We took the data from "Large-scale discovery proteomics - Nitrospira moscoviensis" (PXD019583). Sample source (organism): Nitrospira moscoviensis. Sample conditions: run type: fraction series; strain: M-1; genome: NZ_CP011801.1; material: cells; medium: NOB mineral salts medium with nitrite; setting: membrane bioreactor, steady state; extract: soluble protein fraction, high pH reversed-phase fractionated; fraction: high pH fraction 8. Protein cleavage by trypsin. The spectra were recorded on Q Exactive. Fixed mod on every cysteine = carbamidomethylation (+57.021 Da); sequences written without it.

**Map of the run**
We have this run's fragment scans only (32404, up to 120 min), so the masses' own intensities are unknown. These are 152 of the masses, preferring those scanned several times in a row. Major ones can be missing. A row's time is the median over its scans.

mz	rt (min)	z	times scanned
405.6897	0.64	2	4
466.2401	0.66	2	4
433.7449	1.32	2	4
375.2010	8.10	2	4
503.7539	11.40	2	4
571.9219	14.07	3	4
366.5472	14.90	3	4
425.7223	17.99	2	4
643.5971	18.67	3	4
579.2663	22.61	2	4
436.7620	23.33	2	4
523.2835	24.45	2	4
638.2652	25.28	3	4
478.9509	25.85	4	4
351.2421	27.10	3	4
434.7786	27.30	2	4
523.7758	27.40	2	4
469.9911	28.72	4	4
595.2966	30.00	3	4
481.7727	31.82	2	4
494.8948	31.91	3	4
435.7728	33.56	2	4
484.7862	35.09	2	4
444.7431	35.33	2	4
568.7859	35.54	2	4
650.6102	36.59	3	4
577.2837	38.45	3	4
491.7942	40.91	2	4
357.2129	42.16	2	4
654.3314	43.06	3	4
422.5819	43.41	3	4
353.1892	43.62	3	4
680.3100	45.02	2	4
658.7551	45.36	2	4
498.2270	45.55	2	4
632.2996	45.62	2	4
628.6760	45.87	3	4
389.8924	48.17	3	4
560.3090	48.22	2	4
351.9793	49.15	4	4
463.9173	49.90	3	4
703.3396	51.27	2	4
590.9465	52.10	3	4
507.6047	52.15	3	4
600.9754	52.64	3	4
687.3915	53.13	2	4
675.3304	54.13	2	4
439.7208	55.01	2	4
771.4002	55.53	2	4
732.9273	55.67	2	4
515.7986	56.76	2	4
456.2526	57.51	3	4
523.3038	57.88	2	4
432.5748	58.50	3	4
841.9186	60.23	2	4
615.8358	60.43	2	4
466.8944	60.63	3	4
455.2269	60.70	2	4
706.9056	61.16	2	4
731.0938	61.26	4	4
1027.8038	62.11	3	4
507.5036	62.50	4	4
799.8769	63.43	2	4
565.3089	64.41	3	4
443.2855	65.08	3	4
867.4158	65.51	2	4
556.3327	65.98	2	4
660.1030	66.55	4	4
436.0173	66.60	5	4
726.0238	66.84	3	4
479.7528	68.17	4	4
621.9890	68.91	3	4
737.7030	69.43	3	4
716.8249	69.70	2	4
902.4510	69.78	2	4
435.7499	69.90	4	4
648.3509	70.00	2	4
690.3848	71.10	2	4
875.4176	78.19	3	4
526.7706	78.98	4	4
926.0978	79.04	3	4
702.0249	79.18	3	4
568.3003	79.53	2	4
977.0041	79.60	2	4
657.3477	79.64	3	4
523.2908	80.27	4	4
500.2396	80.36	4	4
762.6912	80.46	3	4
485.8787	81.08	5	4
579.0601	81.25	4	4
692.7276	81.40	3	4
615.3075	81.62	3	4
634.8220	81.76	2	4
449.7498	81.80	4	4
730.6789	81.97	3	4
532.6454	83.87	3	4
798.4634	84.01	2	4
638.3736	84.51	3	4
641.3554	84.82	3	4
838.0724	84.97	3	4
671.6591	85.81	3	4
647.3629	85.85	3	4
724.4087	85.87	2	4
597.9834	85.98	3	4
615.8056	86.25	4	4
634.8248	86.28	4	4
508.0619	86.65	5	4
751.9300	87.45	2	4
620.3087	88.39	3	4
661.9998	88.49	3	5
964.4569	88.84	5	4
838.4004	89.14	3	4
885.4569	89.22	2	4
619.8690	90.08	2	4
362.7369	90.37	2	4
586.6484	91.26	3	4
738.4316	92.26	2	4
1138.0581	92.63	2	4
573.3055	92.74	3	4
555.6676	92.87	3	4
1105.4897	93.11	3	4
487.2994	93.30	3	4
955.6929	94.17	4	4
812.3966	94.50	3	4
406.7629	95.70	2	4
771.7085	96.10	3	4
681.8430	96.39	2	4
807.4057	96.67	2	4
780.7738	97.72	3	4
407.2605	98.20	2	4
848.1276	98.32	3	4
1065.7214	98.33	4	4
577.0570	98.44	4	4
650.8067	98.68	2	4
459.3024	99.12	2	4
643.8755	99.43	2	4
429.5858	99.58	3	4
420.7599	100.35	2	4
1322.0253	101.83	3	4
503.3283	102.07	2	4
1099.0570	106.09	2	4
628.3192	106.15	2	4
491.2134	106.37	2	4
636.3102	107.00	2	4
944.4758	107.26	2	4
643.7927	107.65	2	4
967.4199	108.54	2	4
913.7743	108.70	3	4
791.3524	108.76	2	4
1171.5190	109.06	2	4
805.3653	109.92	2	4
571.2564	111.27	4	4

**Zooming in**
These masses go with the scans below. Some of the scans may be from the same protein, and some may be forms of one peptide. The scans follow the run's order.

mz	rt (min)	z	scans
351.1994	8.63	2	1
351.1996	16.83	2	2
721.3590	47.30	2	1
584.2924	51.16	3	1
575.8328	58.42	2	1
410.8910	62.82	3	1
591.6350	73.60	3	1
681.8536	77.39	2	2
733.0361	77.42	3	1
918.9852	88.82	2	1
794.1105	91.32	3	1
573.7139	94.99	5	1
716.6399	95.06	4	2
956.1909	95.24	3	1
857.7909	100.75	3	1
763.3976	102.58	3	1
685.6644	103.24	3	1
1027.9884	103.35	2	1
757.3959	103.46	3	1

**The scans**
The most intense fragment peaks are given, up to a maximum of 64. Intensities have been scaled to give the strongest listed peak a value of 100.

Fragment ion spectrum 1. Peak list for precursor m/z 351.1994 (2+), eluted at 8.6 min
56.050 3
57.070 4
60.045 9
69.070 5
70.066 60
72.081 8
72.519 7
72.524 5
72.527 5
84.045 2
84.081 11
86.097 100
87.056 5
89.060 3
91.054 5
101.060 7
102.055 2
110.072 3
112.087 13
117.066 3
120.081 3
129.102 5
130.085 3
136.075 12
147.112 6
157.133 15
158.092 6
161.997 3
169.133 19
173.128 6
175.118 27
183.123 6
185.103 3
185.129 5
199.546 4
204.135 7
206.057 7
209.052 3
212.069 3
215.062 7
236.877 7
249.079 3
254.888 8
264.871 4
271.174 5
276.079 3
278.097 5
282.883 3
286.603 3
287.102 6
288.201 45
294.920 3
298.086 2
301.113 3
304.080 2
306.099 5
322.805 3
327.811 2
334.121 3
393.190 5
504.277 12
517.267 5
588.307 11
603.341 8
First choice: LAGGDLR, high
Annotation: 86.097 (imm(L/I)), 112.087 (imm(R-NH3)), 157.133 (a(2)), 158.092 (y(1)-NH3), 175.118 (y(1)), 185.129 (b(2)), 271.174 (y(2)-NH3), 288.201 (y(2)), 301.113 (int AGGD), 517.267 (y(5)), 588.307 (y(6))

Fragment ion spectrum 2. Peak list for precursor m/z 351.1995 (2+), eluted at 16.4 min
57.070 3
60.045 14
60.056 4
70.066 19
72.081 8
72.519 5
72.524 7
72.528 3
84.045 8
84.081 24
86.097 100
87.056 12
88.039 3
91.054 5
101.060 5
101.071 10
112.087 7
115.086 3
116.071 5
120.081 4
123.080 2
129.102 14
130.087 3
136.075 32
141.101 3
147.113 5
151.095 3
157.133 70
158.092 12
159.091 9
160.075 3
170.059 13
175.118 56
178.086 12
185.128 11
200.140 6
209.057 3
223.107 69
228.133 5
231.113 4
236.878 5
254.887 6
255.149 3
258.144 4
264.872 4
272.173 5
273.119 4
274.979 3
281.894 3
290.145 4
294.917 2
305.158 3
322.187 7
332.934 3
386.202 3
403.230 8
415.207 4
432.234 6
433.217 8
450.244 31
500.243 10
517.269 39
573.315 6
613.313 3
First choice: LAGGDLR, low
Annotation: 86.097 (imm(L/I)), 88.039 (imm(D)), 112.087 (imm(R-NH3)), 157.133 (a(2)), 158.092 (y(1)-NH3), 175.118 (y(1)), 185.128 (b(2)), 386.202 (y(3)-NH3), 403.230 (y(3)), 500.243 (y(5)-NH3), 517.269 (y(5))

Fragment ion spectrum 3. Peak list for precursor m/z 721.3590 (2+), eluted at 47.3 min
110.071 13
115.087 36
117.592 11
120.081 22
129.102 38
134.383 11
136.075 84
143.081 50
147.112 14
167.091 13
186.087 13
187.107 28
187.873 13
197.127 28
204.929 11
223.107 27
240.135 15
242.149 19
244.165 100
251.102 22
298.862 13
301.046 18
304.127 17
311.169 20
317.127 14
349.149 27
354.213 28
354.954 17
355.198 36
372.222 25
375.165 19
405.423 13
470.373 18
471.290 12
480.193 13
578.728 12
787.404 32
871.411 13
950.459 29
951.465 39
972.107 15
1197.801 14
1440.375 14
First choice: AAVSYYGQMVQPK, very high
Annotation: 115.087 (a(2)), 129.102 (y(1)-H2O), 136.075 (imm(Y)), 143.081 (b(2)), 147.112 (y(1)), 186.087 (int GQ), 187.107 (int VS), 223.107 (int SY-CO), 242.149 (b(3)), 244.165 (y(2)), 251.102 (int SY), 311.169 (b(4)-H2O), 317.127 (int GQM), 349.149 (int YGQ), 354.213 (y(3)-H2O), 355.198 (y(3)-NH3), 372.222 (y(3)), 471.290 (y(4)), 787.404 (y(7)), 950.459 (y(8))

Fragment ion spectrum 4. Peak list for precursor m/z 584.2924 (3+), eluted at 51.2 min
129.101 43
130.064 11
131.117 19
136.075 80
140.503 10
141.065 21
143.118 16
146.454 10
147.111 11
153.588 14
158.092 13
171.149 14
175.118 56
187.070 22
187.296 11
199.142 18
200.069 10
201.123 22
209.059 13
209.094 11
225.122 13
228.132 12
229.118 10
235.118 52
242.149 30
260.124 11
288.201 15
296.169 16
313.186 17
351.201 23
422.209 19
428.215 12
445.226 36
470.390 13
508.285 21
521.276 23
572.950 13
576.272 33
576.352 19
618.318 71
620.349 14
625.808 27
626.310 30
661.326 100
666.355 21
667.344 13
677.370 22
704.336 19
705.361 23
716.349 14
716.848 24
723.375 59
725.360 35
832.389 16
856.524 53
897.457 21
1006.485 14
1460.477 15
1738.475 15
First choice: NIHGVVGYGMGGTYAVR, very high
Annotation: 136.075 (imm(Y)), 158.092 (y(1)-NH3), 175.118 (y(1)), 228.132 (b(2)), 296.169 (y(5)-H2O++), 313.186 (int GVVG), 422.209 (b(4)), 508.285 (y(4)), 521.276 (b(5)), 620.349 (b(6)), 666.355 (y(6)), 677.370 (b(7)), 705.361 (y(7)-H2O), 723.375 (y(7)), 897.457 (b(9))

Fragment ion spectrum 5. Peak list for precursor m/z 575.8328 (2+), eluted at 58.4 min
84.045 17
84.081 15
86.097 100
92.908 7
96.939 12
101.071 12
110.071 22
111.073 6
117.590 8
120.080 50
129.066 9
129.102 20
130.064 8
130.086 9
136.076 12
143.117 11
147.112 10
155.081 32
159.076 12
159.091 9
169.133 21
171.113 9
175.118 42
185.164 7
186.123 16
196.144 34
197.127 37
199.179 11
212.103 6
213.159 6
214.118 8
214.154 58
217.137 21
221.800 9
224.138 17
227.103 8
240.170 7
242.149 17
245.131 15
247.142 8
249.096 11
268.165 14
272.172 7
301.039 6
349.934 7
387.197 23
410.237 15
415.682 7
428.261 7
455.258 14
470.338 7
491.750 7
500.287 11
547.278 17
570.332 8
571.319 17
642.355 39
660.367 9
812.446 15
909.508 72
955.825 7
First choice: QLPGLAALPDR, very high
Annotation: 84.045 (imm(Q-NH3)), 86.097 (imm(L/I)), 101.071 (a(1)), 143.117 (int GL-CO), 155.081 (int PG), 171.113 (int GL), 175.118 (y(1)), 214.154 (a(2)), 224.138 (b(2)-H2O), 242.149 (b(2)), 268.165 (int LPG), 387.197 (y(3)), 410.237 (int PGLAA), 455.258 (y(9)++), 500.287 (y(4)), 571.319 (y(5)), 642.355 (y(6)), 909.508 (y(9))

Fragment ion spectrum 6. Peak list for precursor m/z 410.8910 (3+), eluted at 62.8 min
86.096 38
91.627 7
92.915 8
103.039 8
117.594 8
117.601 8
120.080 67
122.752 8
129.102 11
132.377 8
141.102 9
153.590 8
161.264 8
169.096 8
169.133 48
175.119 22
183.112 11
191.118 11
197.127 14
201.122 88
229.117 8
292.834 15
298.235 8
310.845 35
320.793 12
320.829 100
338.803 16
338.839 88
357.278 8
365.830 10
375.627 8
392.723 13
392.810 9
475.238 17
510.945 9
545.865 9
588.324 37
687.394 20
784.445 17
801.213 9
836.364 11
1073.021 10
First choice: DLFAPVLYHR, very high
Annotation: 86.096 (imm(L/I)), 120.080 (imm(F)), 175.119 (y(1)), 201.122 (a(2)), 229.117 (b(2)), 392.723 (y(6)++), 475.238 (y(3)), 588.324 (y(4)), 687.394 (y(5)), 784.445 (y(6))

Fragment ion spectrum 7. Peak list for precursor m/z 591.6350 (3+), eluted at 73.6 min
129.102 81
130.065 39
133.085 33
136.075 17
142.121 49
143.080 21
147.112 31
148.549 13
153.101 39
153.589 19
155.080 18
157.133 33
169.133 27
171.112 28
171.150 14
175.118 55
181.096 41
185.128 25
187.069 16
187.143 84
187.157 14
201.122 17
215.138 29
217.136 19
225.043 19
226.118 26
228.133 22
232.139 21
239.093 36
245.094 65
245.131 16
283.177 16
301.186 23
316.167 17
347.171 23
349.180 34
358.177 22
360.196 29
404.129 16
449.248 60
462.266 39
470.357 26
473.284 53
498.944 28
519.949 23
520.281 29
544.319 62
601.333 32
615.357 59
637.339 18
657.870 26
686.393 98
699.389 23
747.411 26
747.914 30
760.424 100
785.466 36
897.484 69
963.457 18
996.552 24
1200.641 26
First choice: LGGMVTANDEVAAALQGR, very high
Annotation: 153.101 (b(2)-H2O), 171.112 (b(2)), 175.118 (y(1)), 228.133 (b(3)), 232.139 (y(2)), 360.196 (y(3)), 449.248 (y(9)-NH3++), 473.284 (y(4)), 544.319 (y(5)), 615.357 (y(6)), 686.393 (y(7)), 785.466 (y(8)), 897.484 (y(9)-NH3)

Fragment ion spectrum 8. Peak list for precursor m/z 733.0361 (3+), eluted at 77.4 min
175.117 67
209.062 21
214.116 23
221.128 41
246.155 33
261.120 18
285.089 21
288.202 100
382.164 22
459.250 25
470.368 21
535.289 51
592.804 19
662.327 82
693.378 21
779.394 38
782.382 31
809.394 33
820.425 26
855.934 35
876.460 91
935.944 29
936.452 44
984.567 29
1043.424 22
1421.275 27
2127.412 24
First choice: GVGICAGLDAVDPDRLAGGDLR, high
Annotation: 175.117 (y(1)), 214.116 (b(3)), 288.202 (y(2)), 535.289 (y(10)++), 592.804 (y(11)++), 820.425 (y(16)++), 855.934 (y(17)++), 935.944 (y(18)++), 936.452 (y(18)++ isotope)

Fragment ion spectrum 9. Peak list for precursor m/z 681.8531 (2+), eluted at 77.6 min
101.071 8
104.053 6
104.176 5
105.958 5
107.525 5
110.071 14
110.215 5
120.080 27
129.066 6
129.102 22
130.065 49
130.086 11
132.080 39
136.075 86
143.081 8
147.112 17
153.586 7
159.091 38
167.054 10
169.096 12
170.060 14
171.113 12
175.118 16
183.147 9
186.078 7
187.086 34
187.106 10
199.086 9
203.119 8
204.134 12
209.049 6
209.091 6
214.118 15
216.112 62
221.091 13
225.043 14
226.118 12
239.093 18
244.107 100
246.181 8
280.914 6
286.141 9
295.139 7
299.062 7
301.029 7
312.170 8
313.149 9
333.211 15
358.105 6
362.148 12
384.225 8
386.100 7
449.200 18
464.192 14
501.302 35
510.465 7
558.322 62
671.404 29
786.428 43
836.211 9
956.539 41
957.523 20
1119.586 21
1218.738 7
First choice: GWYGLDIGPASVK, very high
Annotation: 129.102 (y(1)-H2O), 130.086 (y(1)-NH3), 136.075 (imm(Y)), 147.112 (y(1)), 159.091 (imm(W)), 169.096 (int PA), 171.113 (int GL), 187.106 (int SV), 216.112 (a(2)), 221.091 (int YG), 226.118 (int GPA), 244.107 (b(2)), 246.181 (y(2)), 286.141 (int GLD), 313.149 (int GPAS), 333.211 (y(3)), 449.200 (int YGLD), 464.192 (b(4)), 501.302 (y(5)), 558.322 (y(6)), 671.404 (y(7)), 786.428 (y(8)), 956.539 (y(10)), 1119.586 (y(11))

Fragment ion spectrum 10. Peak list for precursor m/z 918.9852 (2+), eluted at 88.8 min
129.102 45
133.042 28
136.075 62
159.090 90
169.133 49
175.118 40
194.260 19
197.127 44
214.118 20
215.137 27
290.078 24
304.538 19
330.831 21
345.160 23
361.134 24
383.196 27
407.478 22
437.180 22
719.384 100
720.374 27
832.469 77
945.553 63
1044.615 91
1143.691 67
First choice: LACEGYVVIIPNLYGR, high
Annotation: 133.042 (imm(C(cam))), 136.075 (imm(Y)), 175.118 (y(1)), 345.160 (b(3)), 719.384 (y(6)), 832.469 (y(7)), 945.553 (y(8)), 1044.615 (y(9)), 1143.691 (y(10))

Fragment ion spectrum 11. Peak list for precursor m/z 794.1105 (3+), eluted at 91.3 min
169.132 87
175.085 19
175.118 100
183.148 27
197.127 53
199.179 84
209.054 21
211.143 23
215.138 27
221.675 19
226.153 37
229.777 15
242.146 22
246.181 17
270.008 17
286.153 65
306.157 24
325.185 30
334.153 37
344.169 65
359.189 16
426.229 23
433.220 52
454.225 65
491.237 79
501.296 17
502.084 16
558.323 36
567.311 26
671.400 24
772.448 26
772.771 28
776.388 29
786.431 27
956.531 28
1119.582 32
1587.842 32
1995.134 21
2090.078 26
Compared with scan 9, this peptide measures about 1017.62 Da heavier. Shared peaks include that scan's y(2), y(5), y(6), y(7), y(8), y(10) and y(11).
First choice: ILPVQEIPKGWYGLDIGPASVK, high
Annotation: 199.179 (a(2)), 242.146 (y(5)-H2O++), 246.181 (y(2)), 325.185 (int PVQ), 454.225 (int PVQE), 501.296 (y(5)), 558.323 (y(6)), 567.311 (int PVQEI), 671.400 (y(7)), 786.431 (y(8)), 956.531 (y(10)), 1119.582 (y(11)), 1587.842 (y(15))

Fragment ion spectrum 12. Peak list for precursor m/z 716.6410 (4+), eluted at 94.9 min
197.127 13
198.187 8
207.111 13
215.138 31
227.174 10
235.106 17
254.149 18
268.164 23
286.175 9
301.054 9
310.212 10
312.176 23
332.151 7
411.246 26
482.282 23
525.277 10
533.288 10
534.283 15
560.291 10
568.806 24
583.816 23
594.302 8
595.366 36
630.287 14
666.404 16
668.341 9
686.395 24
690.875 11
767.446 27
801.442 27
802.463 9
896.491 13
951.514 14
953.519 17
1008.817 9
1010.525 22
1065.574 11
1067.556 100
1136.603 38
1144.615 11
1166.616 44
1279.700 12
First choice: GTLSIAHSIANAYALTIVGGGETALAVHR, very high
Annotation: 197.127 (int TL-H2O), 207.111 (int AY-CO), 215.138 (int TL), 235.106 (int AY), 254.149 (b(3)-H2O), 268.164 (int ALT-H2O), 286.175 (int ALT), 312.176 (y(2)), 411.246 (y(3)), 482.282 (y(4)), 525.277 (y(11)-H2O++), 533.288 (b(11)++), 534.283 (y(11)++), 560.291 (b(12)-NH3++), 568.806 (b(12)++), 583.816 (y(12)++), 595.366 (y(5)), 666.404 (y(6)), 690.875 (y(14)++), 767.446 (y(7)), 896.491 (y(8)), 951.514 (b(10)), 953.519 (y(9)), 1010.525 (y(10)), 1065.574 (b(11)), 1067.556 (y(11)), 1136.603 (b(12)), 1166.616 (y(12)), 1279.700 (y(13))

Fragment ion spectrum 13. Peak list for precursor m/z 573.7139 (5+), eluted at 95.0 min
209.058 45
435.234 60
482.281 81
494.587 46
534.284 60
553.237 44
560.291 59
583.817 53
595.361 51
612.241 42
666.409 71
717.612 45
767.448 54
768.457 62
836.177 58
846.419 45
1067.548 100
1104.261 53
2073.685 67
First choice: GTLSIAHSIANAYALTIVGGGETALAVHR picked at isotope +1, low
Annotation: 482.281 (y(4)), 534.284 (y(11)++), 560.291 (b(12)-NH3++), 583.817 (y(12)++), 595.361 (y(5)), 666.409 (y(6)), 767.448 (y(7)), 768.457 (y(7) isotope), 1067.548 (y(11))

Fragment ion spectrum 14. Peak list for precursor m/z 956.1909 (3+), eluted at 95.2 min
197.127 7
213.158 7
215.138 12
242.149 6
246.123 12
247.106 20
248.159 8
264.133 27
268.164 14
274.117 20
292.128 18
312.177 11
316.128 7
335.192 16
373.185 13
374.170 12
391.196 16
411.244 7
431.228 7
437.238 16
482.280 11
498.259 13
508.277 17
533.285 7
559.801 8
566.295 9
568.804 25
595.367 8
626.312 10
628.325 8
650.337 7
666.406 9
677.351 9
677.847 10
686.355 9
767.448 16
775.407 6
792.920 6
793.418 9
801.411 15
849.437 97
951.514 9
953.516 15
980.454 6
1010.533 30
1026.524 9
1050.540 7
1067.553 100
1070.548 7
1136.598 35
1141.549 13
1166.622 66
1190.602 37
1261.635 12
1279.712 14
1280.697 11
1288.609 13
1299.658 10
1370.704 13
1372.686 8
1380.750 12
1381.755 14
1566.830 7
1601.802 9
First choice: GTLSIAHSIANAYALTIVGGGETALAVHR picked at isotope +3, high
Annotation: 197.127 (int TL-H2O), 213.158 (int IV), 215.138 (int TL), 312.177 (y(2)), 411.244 (y(3)), 482.280 (y(4)), 533.285 (b(11)++), 559.801 (b(12)-H2O++), 568.804 (b(12)++), 595.367 (y(5)), 650.337 (b(13)++), 666.406 (y(6)), 767.448 (y(7)), 792.920 (b(16)++), 793.418 (b(16)++ isotope), 951.514 (b(10)), 953.516 (y(9)), 1010.533 (y(10)), 1067.553 (y(11)), 1136.598 (b(12)), 1166.622 (y(12)), 1279.712 (y(13)), 1299.658 (b(13)), 1370.704 (b(14)), 1380.750 (y(14)), 1381.755 (y(14) isotope), 1566.830 (b(16)-H2O)

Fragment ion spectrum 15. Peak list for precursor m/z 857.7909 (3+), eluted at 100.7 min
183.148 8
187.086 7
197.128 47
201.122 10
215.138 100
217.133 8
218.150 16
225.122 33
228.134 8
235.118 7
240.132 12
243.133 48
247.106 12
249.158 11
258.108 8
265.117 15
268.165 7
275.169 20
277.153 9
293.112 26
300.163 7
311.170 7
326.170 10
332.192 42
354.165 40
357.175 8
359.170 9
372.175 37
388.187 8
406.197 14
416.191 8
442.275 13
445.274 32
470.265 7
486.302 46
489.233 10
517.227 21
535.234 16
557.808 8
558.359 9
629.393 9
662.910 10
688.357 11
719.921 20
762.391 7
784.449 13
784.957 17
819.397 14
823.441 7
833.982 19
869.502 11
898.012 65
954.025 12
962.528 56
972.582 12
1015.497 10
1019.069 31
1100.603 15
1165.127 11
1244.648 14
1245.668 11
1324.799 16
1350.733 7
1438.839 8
First choice: EIEYLEGAVENPVRPFVAILGGAK, high
Annotation: 197.128 (int PV), 201.122 (y(2)-NH3), 215.138 (a(2)), 218.150 (y(2)), 225.122 (b(2)-H2O), 228.134 (int GAV), 243.133 (b(2)), 249.158 (int YL-CO), 258.108 (int EGA), 265.117 (int EY-CO), 275.169 (y(3)), 277.153 (int YL), 293.112 (int EY), 311.170 (int NPV), 332.192 (y(4)), 354.165 (b(3)-H2O), 357.175 (int EGAV), 372.175 (b(3)), 388.187 (int IEY-H2O), 406.197 (int IEY), 445.274 (y(5)), 517.227 (b(4)-H2O), 535.234 (b(4)), 558.359 (y(6)), 629.393 (y(7)), 662.910 (y(13)++), 719.921 (y(14)++), 784.449 (y(15)++), 784.957 (y(15)++ isotope), 833.982 (y(16)++), 869.502 (y(17)++), 898.012 (y(18)++), 954.025 (y(19)-NH3++), 962.528 (y(19)++), 972.582 (y(10)), 1019.069 (y(20)++), 1100.603 (y(21)++), 1165.127 (y(22)++), 1324.799 (y(13)), 1438.839 (y(14))

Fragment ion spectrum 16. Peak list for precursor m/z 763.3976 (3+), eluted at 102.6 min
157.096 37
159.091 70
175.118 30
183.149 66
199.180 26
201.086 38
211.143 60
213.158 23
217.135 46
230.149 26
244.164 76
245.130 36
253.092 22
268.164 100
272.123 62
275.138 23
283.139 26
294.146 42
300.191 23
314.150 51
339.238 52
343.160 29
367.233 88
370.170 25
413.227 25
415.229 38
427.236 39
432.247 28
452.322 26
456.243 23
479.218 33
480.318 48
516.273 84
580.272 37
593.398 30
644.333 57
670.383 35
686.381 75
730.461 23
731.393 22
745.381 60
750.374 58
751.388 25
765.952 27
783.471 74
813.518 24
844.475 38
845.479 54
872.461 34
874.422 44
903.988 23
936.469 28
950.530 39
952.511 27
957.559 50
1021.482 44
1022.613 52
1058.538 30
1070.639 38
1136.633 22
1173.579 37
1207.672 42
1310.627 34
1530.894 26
First choice: GVYPGLVLLHDWWGLTGQM[Oxidation]K picked at isotope +2, high
Annotation: 157.096 (b(2)), 159.091 (imm(W)), 230.149 (y(2)-CH4SO), 294.146 (y(2)), 415.229 (y(4)-CH4SO), 479.218 (y(4)), 516.273 (y(5)-CH4SO), 580.272 (y(5)), 686.381 (b(7)), 750.374 (y(7)), 872.461 (y(8)-CH4SO), 1058.538 (y(9)-CH4SO), 1310.627 (y(11)-CH4SO)

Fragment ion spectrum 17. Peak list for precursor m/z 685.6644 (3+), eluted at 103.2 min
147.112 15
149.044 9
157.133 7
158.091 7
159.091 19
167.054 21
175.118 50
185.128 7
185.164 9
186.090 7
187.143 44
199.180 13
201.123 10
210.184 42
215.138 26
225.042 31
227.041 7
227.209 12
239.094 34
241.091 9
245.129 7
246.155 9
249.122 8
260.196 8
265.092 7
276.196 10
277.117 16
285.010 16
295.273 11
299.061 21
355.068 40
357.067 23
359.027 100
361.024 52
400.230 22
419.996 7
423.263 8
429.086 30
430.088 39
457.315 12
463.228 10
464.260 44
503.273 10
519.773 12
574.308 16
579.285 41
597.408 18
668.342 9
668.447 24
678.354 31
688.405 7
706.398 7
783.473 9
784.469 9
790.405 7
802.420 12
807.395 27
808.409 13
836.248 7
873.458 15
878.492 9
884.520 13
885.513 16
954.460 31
First choice: TILWNGPMGMFEVDAFAR, high
Annotation: 158.091 (y(1)-NH3), 159.091 (imm(W)), 175.118 (y(1)), 187.143 (a(2)), 215.138 (b(2)), 246.155 (y(2)), 464.260 (y(4)), 579.285 (y(5)), 668.342 (b(6)-NH3), 678.354 (y(6)), 807.395 (y(7)), 954.460 (y(8))

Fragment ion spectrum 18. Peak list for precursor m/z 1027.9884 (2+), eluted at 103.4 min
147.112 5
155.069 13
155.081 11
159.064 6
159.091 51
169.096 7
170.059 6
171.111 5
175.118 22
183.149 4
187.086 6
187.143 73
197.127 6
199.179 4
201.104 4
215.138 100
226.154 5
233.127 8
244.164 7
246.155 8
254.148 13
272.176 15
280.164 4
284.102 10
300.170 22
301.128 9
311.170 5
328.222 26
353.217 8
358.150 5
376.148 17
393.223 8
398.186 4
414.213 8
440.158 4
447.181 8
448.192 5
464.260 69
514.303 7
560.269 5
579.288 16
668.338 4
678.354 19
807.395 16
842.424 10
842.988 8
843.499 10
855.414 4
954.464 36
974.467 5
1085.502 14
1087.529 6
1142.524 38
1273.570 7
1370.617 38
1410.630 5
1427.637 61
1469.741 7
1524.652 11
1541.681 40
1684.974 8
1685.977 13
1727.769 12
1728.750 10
Same neutral mass as scan 17, at another charge and at about the same time. Shared peaks include that scan's b(2), y(1), y(2), y(4), y(5), y(6), y(7) and y(8).
First choice: TILWNGPMGMFEVDAFAR, very high
Annotation: 155.081 (int GP), 159.091 (imm(W)), 175.118 (y(1)), 187.143 (a(2)), 197.127 (b(2)-H2O), 215.138 (b(2)), 246.155 (y(2)), 272.176 (int LW-CO), 300.170 (int LW), 301.128 (int WN), 328.222 (b(3)), 358.150 (int WNG), 393.223 (y(3)), 414.213 (int LWN), 464.260 (y(4)), 514.303 (b(4)), 579.288 (y(5)), 668.338 (b(6)-NH3), 678.354 (y(6)), 807.395 (y(7)), 954.464 (y(8)), 1085.502 (y(9)), 1142.524 (y(10)), 1273.570 (y(11)), 1370.617 (y(12)), 1427.637 (y(13)), 1524.652 (y(14)-NH3), 1541.681 (y(14)), 1727.769 (y(15))

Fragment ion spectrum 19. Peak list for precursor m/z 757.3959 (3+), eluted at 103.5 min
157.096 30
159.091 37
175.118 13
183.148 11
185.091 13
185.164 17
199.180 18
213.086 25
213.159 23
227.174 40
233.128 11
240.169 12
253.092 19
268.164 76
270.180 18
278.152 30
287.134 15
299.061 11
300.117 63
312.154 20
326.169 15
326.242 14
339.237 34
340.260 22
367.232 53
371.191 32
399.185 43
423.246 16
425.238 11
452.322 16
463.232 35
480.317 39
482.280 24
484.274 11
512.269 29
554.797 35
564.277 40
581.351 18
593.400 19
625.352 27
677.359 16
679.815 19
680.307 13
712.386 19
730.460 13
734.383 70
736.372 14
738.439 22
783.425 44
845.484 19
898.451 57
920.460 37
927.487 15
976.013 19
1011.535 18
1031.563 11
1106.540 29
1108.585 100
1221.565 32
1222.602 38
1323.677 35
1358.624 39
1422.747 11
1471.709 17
First choice: GVYPGLVLLHDWWGLTGQMK, very high
Annotation: 157.096 (b(2)), 159.091 (imm(W)), 268.164 (int PGL), 270.180 (int GLV), 278.152 (y(2)), 287.134 (int TGQ), 326.242 (int LVL), 367.232 (int PGLV), 463.232 (y(4)), 480.317 (int PGLVL), 564.277 (y(5)), 593.400 (int PGLVLL), 677.359 (y(6)), 679.815 (y(11)++), 734.383 (y(7)), 920.460 (y(8)), 927.487 (y(16)++), 976.013 (y(17)++), 1106.540 (y(9)), 1221.565 (y(10)), 1358.624 (y(11)), 1471.709 (y(12))

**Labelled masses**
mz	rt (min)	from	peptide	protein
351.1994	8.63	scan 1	LAGGDLR	apgM
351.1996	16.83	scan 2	LAGGDLR (only a guess)	apgM, if the peptide is right
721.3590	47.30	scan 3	AAVSYYGQMVQPK	Putative Carboxymethylenebutenolidase (A0A0K2GDG4)
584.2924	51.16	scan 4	NIHGVVGYGMGGTYAVR	Putative Carboxymethylenebutenolidase (A0A0K2GDG4)
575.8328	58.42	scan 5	QLPGLAALPDR	pgk
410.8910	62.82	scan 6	DLFAPVLYHR	Putative Carboxymethylenebutenolidase (A0A0K2GDG4)
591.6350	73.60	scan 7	LGGMVTANDEVAAALQGR	Putative Carboxymethylenebutenolidase (A0A0K2GDG4)
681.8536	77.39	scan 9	GWYGLDIGPASVK	pgk
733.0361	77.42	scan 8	GVGICAGLDAVDPDRLAGGDLR	apgM
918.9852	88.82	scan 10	LACEGYVVIIPNLYGR	Putative Carboxymethylenebutenolidase (A0A0K2GDG4)
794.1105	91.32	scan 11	ILPVQEIPKGWYGLDIGPASVK	pgk
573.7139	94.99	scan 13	GTLSIAHSIANAYALTIVGGGETALAVHR picked at isotope +1 (uncertain)	pgk, if the peptide is right
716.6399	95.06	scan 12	GTLSIAHSIANAYALTIVGGGETALAVHR	pgk
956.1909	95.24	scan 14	GTLSIAHSIANAYALTIVGGGETALAVHR picked at isotope +3	pgk
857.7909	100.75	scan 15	EIEYLEGAVENPVRPFVAILGGAK	pgk
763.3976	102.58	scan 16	GVYPGLVLLHDWWGLTGQM[Oxidation]K picked at isotope +2	Putative Carboxymethylenebutenolidase (A0A0K2GDG4)
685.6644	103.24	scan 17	TILWNGPMGMFEVDAFAR	pgk
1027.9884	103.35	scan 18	TILWNGPMGMFEVDAFAR	pgk
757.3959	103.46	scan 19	GVYPGLVLLHDWWGLTGQMK	Putative Carboxymethylenebutenolidase (A0A0K2GDG4)

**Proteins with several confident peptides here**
- Scans 1 and 8: 2 peptides of Putative 2,3-bisphosphoglycerate-independent phosphoglycerate mutase (apgM, A0A0K2GIS0). These scans cover residues 261-282 of its 403 residues. Scan 2 may belong here too.
- Scans 3, 4, 6, 7, 10, 16 and 19: 6 peptides of Putative Carboxymethylenebutenolidase (NITMOv2_2241, A0A0K2GDG4). These scans cover residues 60-79, 85-118, 144-160, 170-182 and 187-196 of its 266 residues.
- Scans 5, 9, 11, 12, 14, 15, 17 and 18: 6 peptides of Phosphoglycerate kinase (pgk, A0A0K2G913). These scans cover residues 178-201, 284-305, 316-362 and 387-397 of its 399 residues. Scan 13 may belong here too.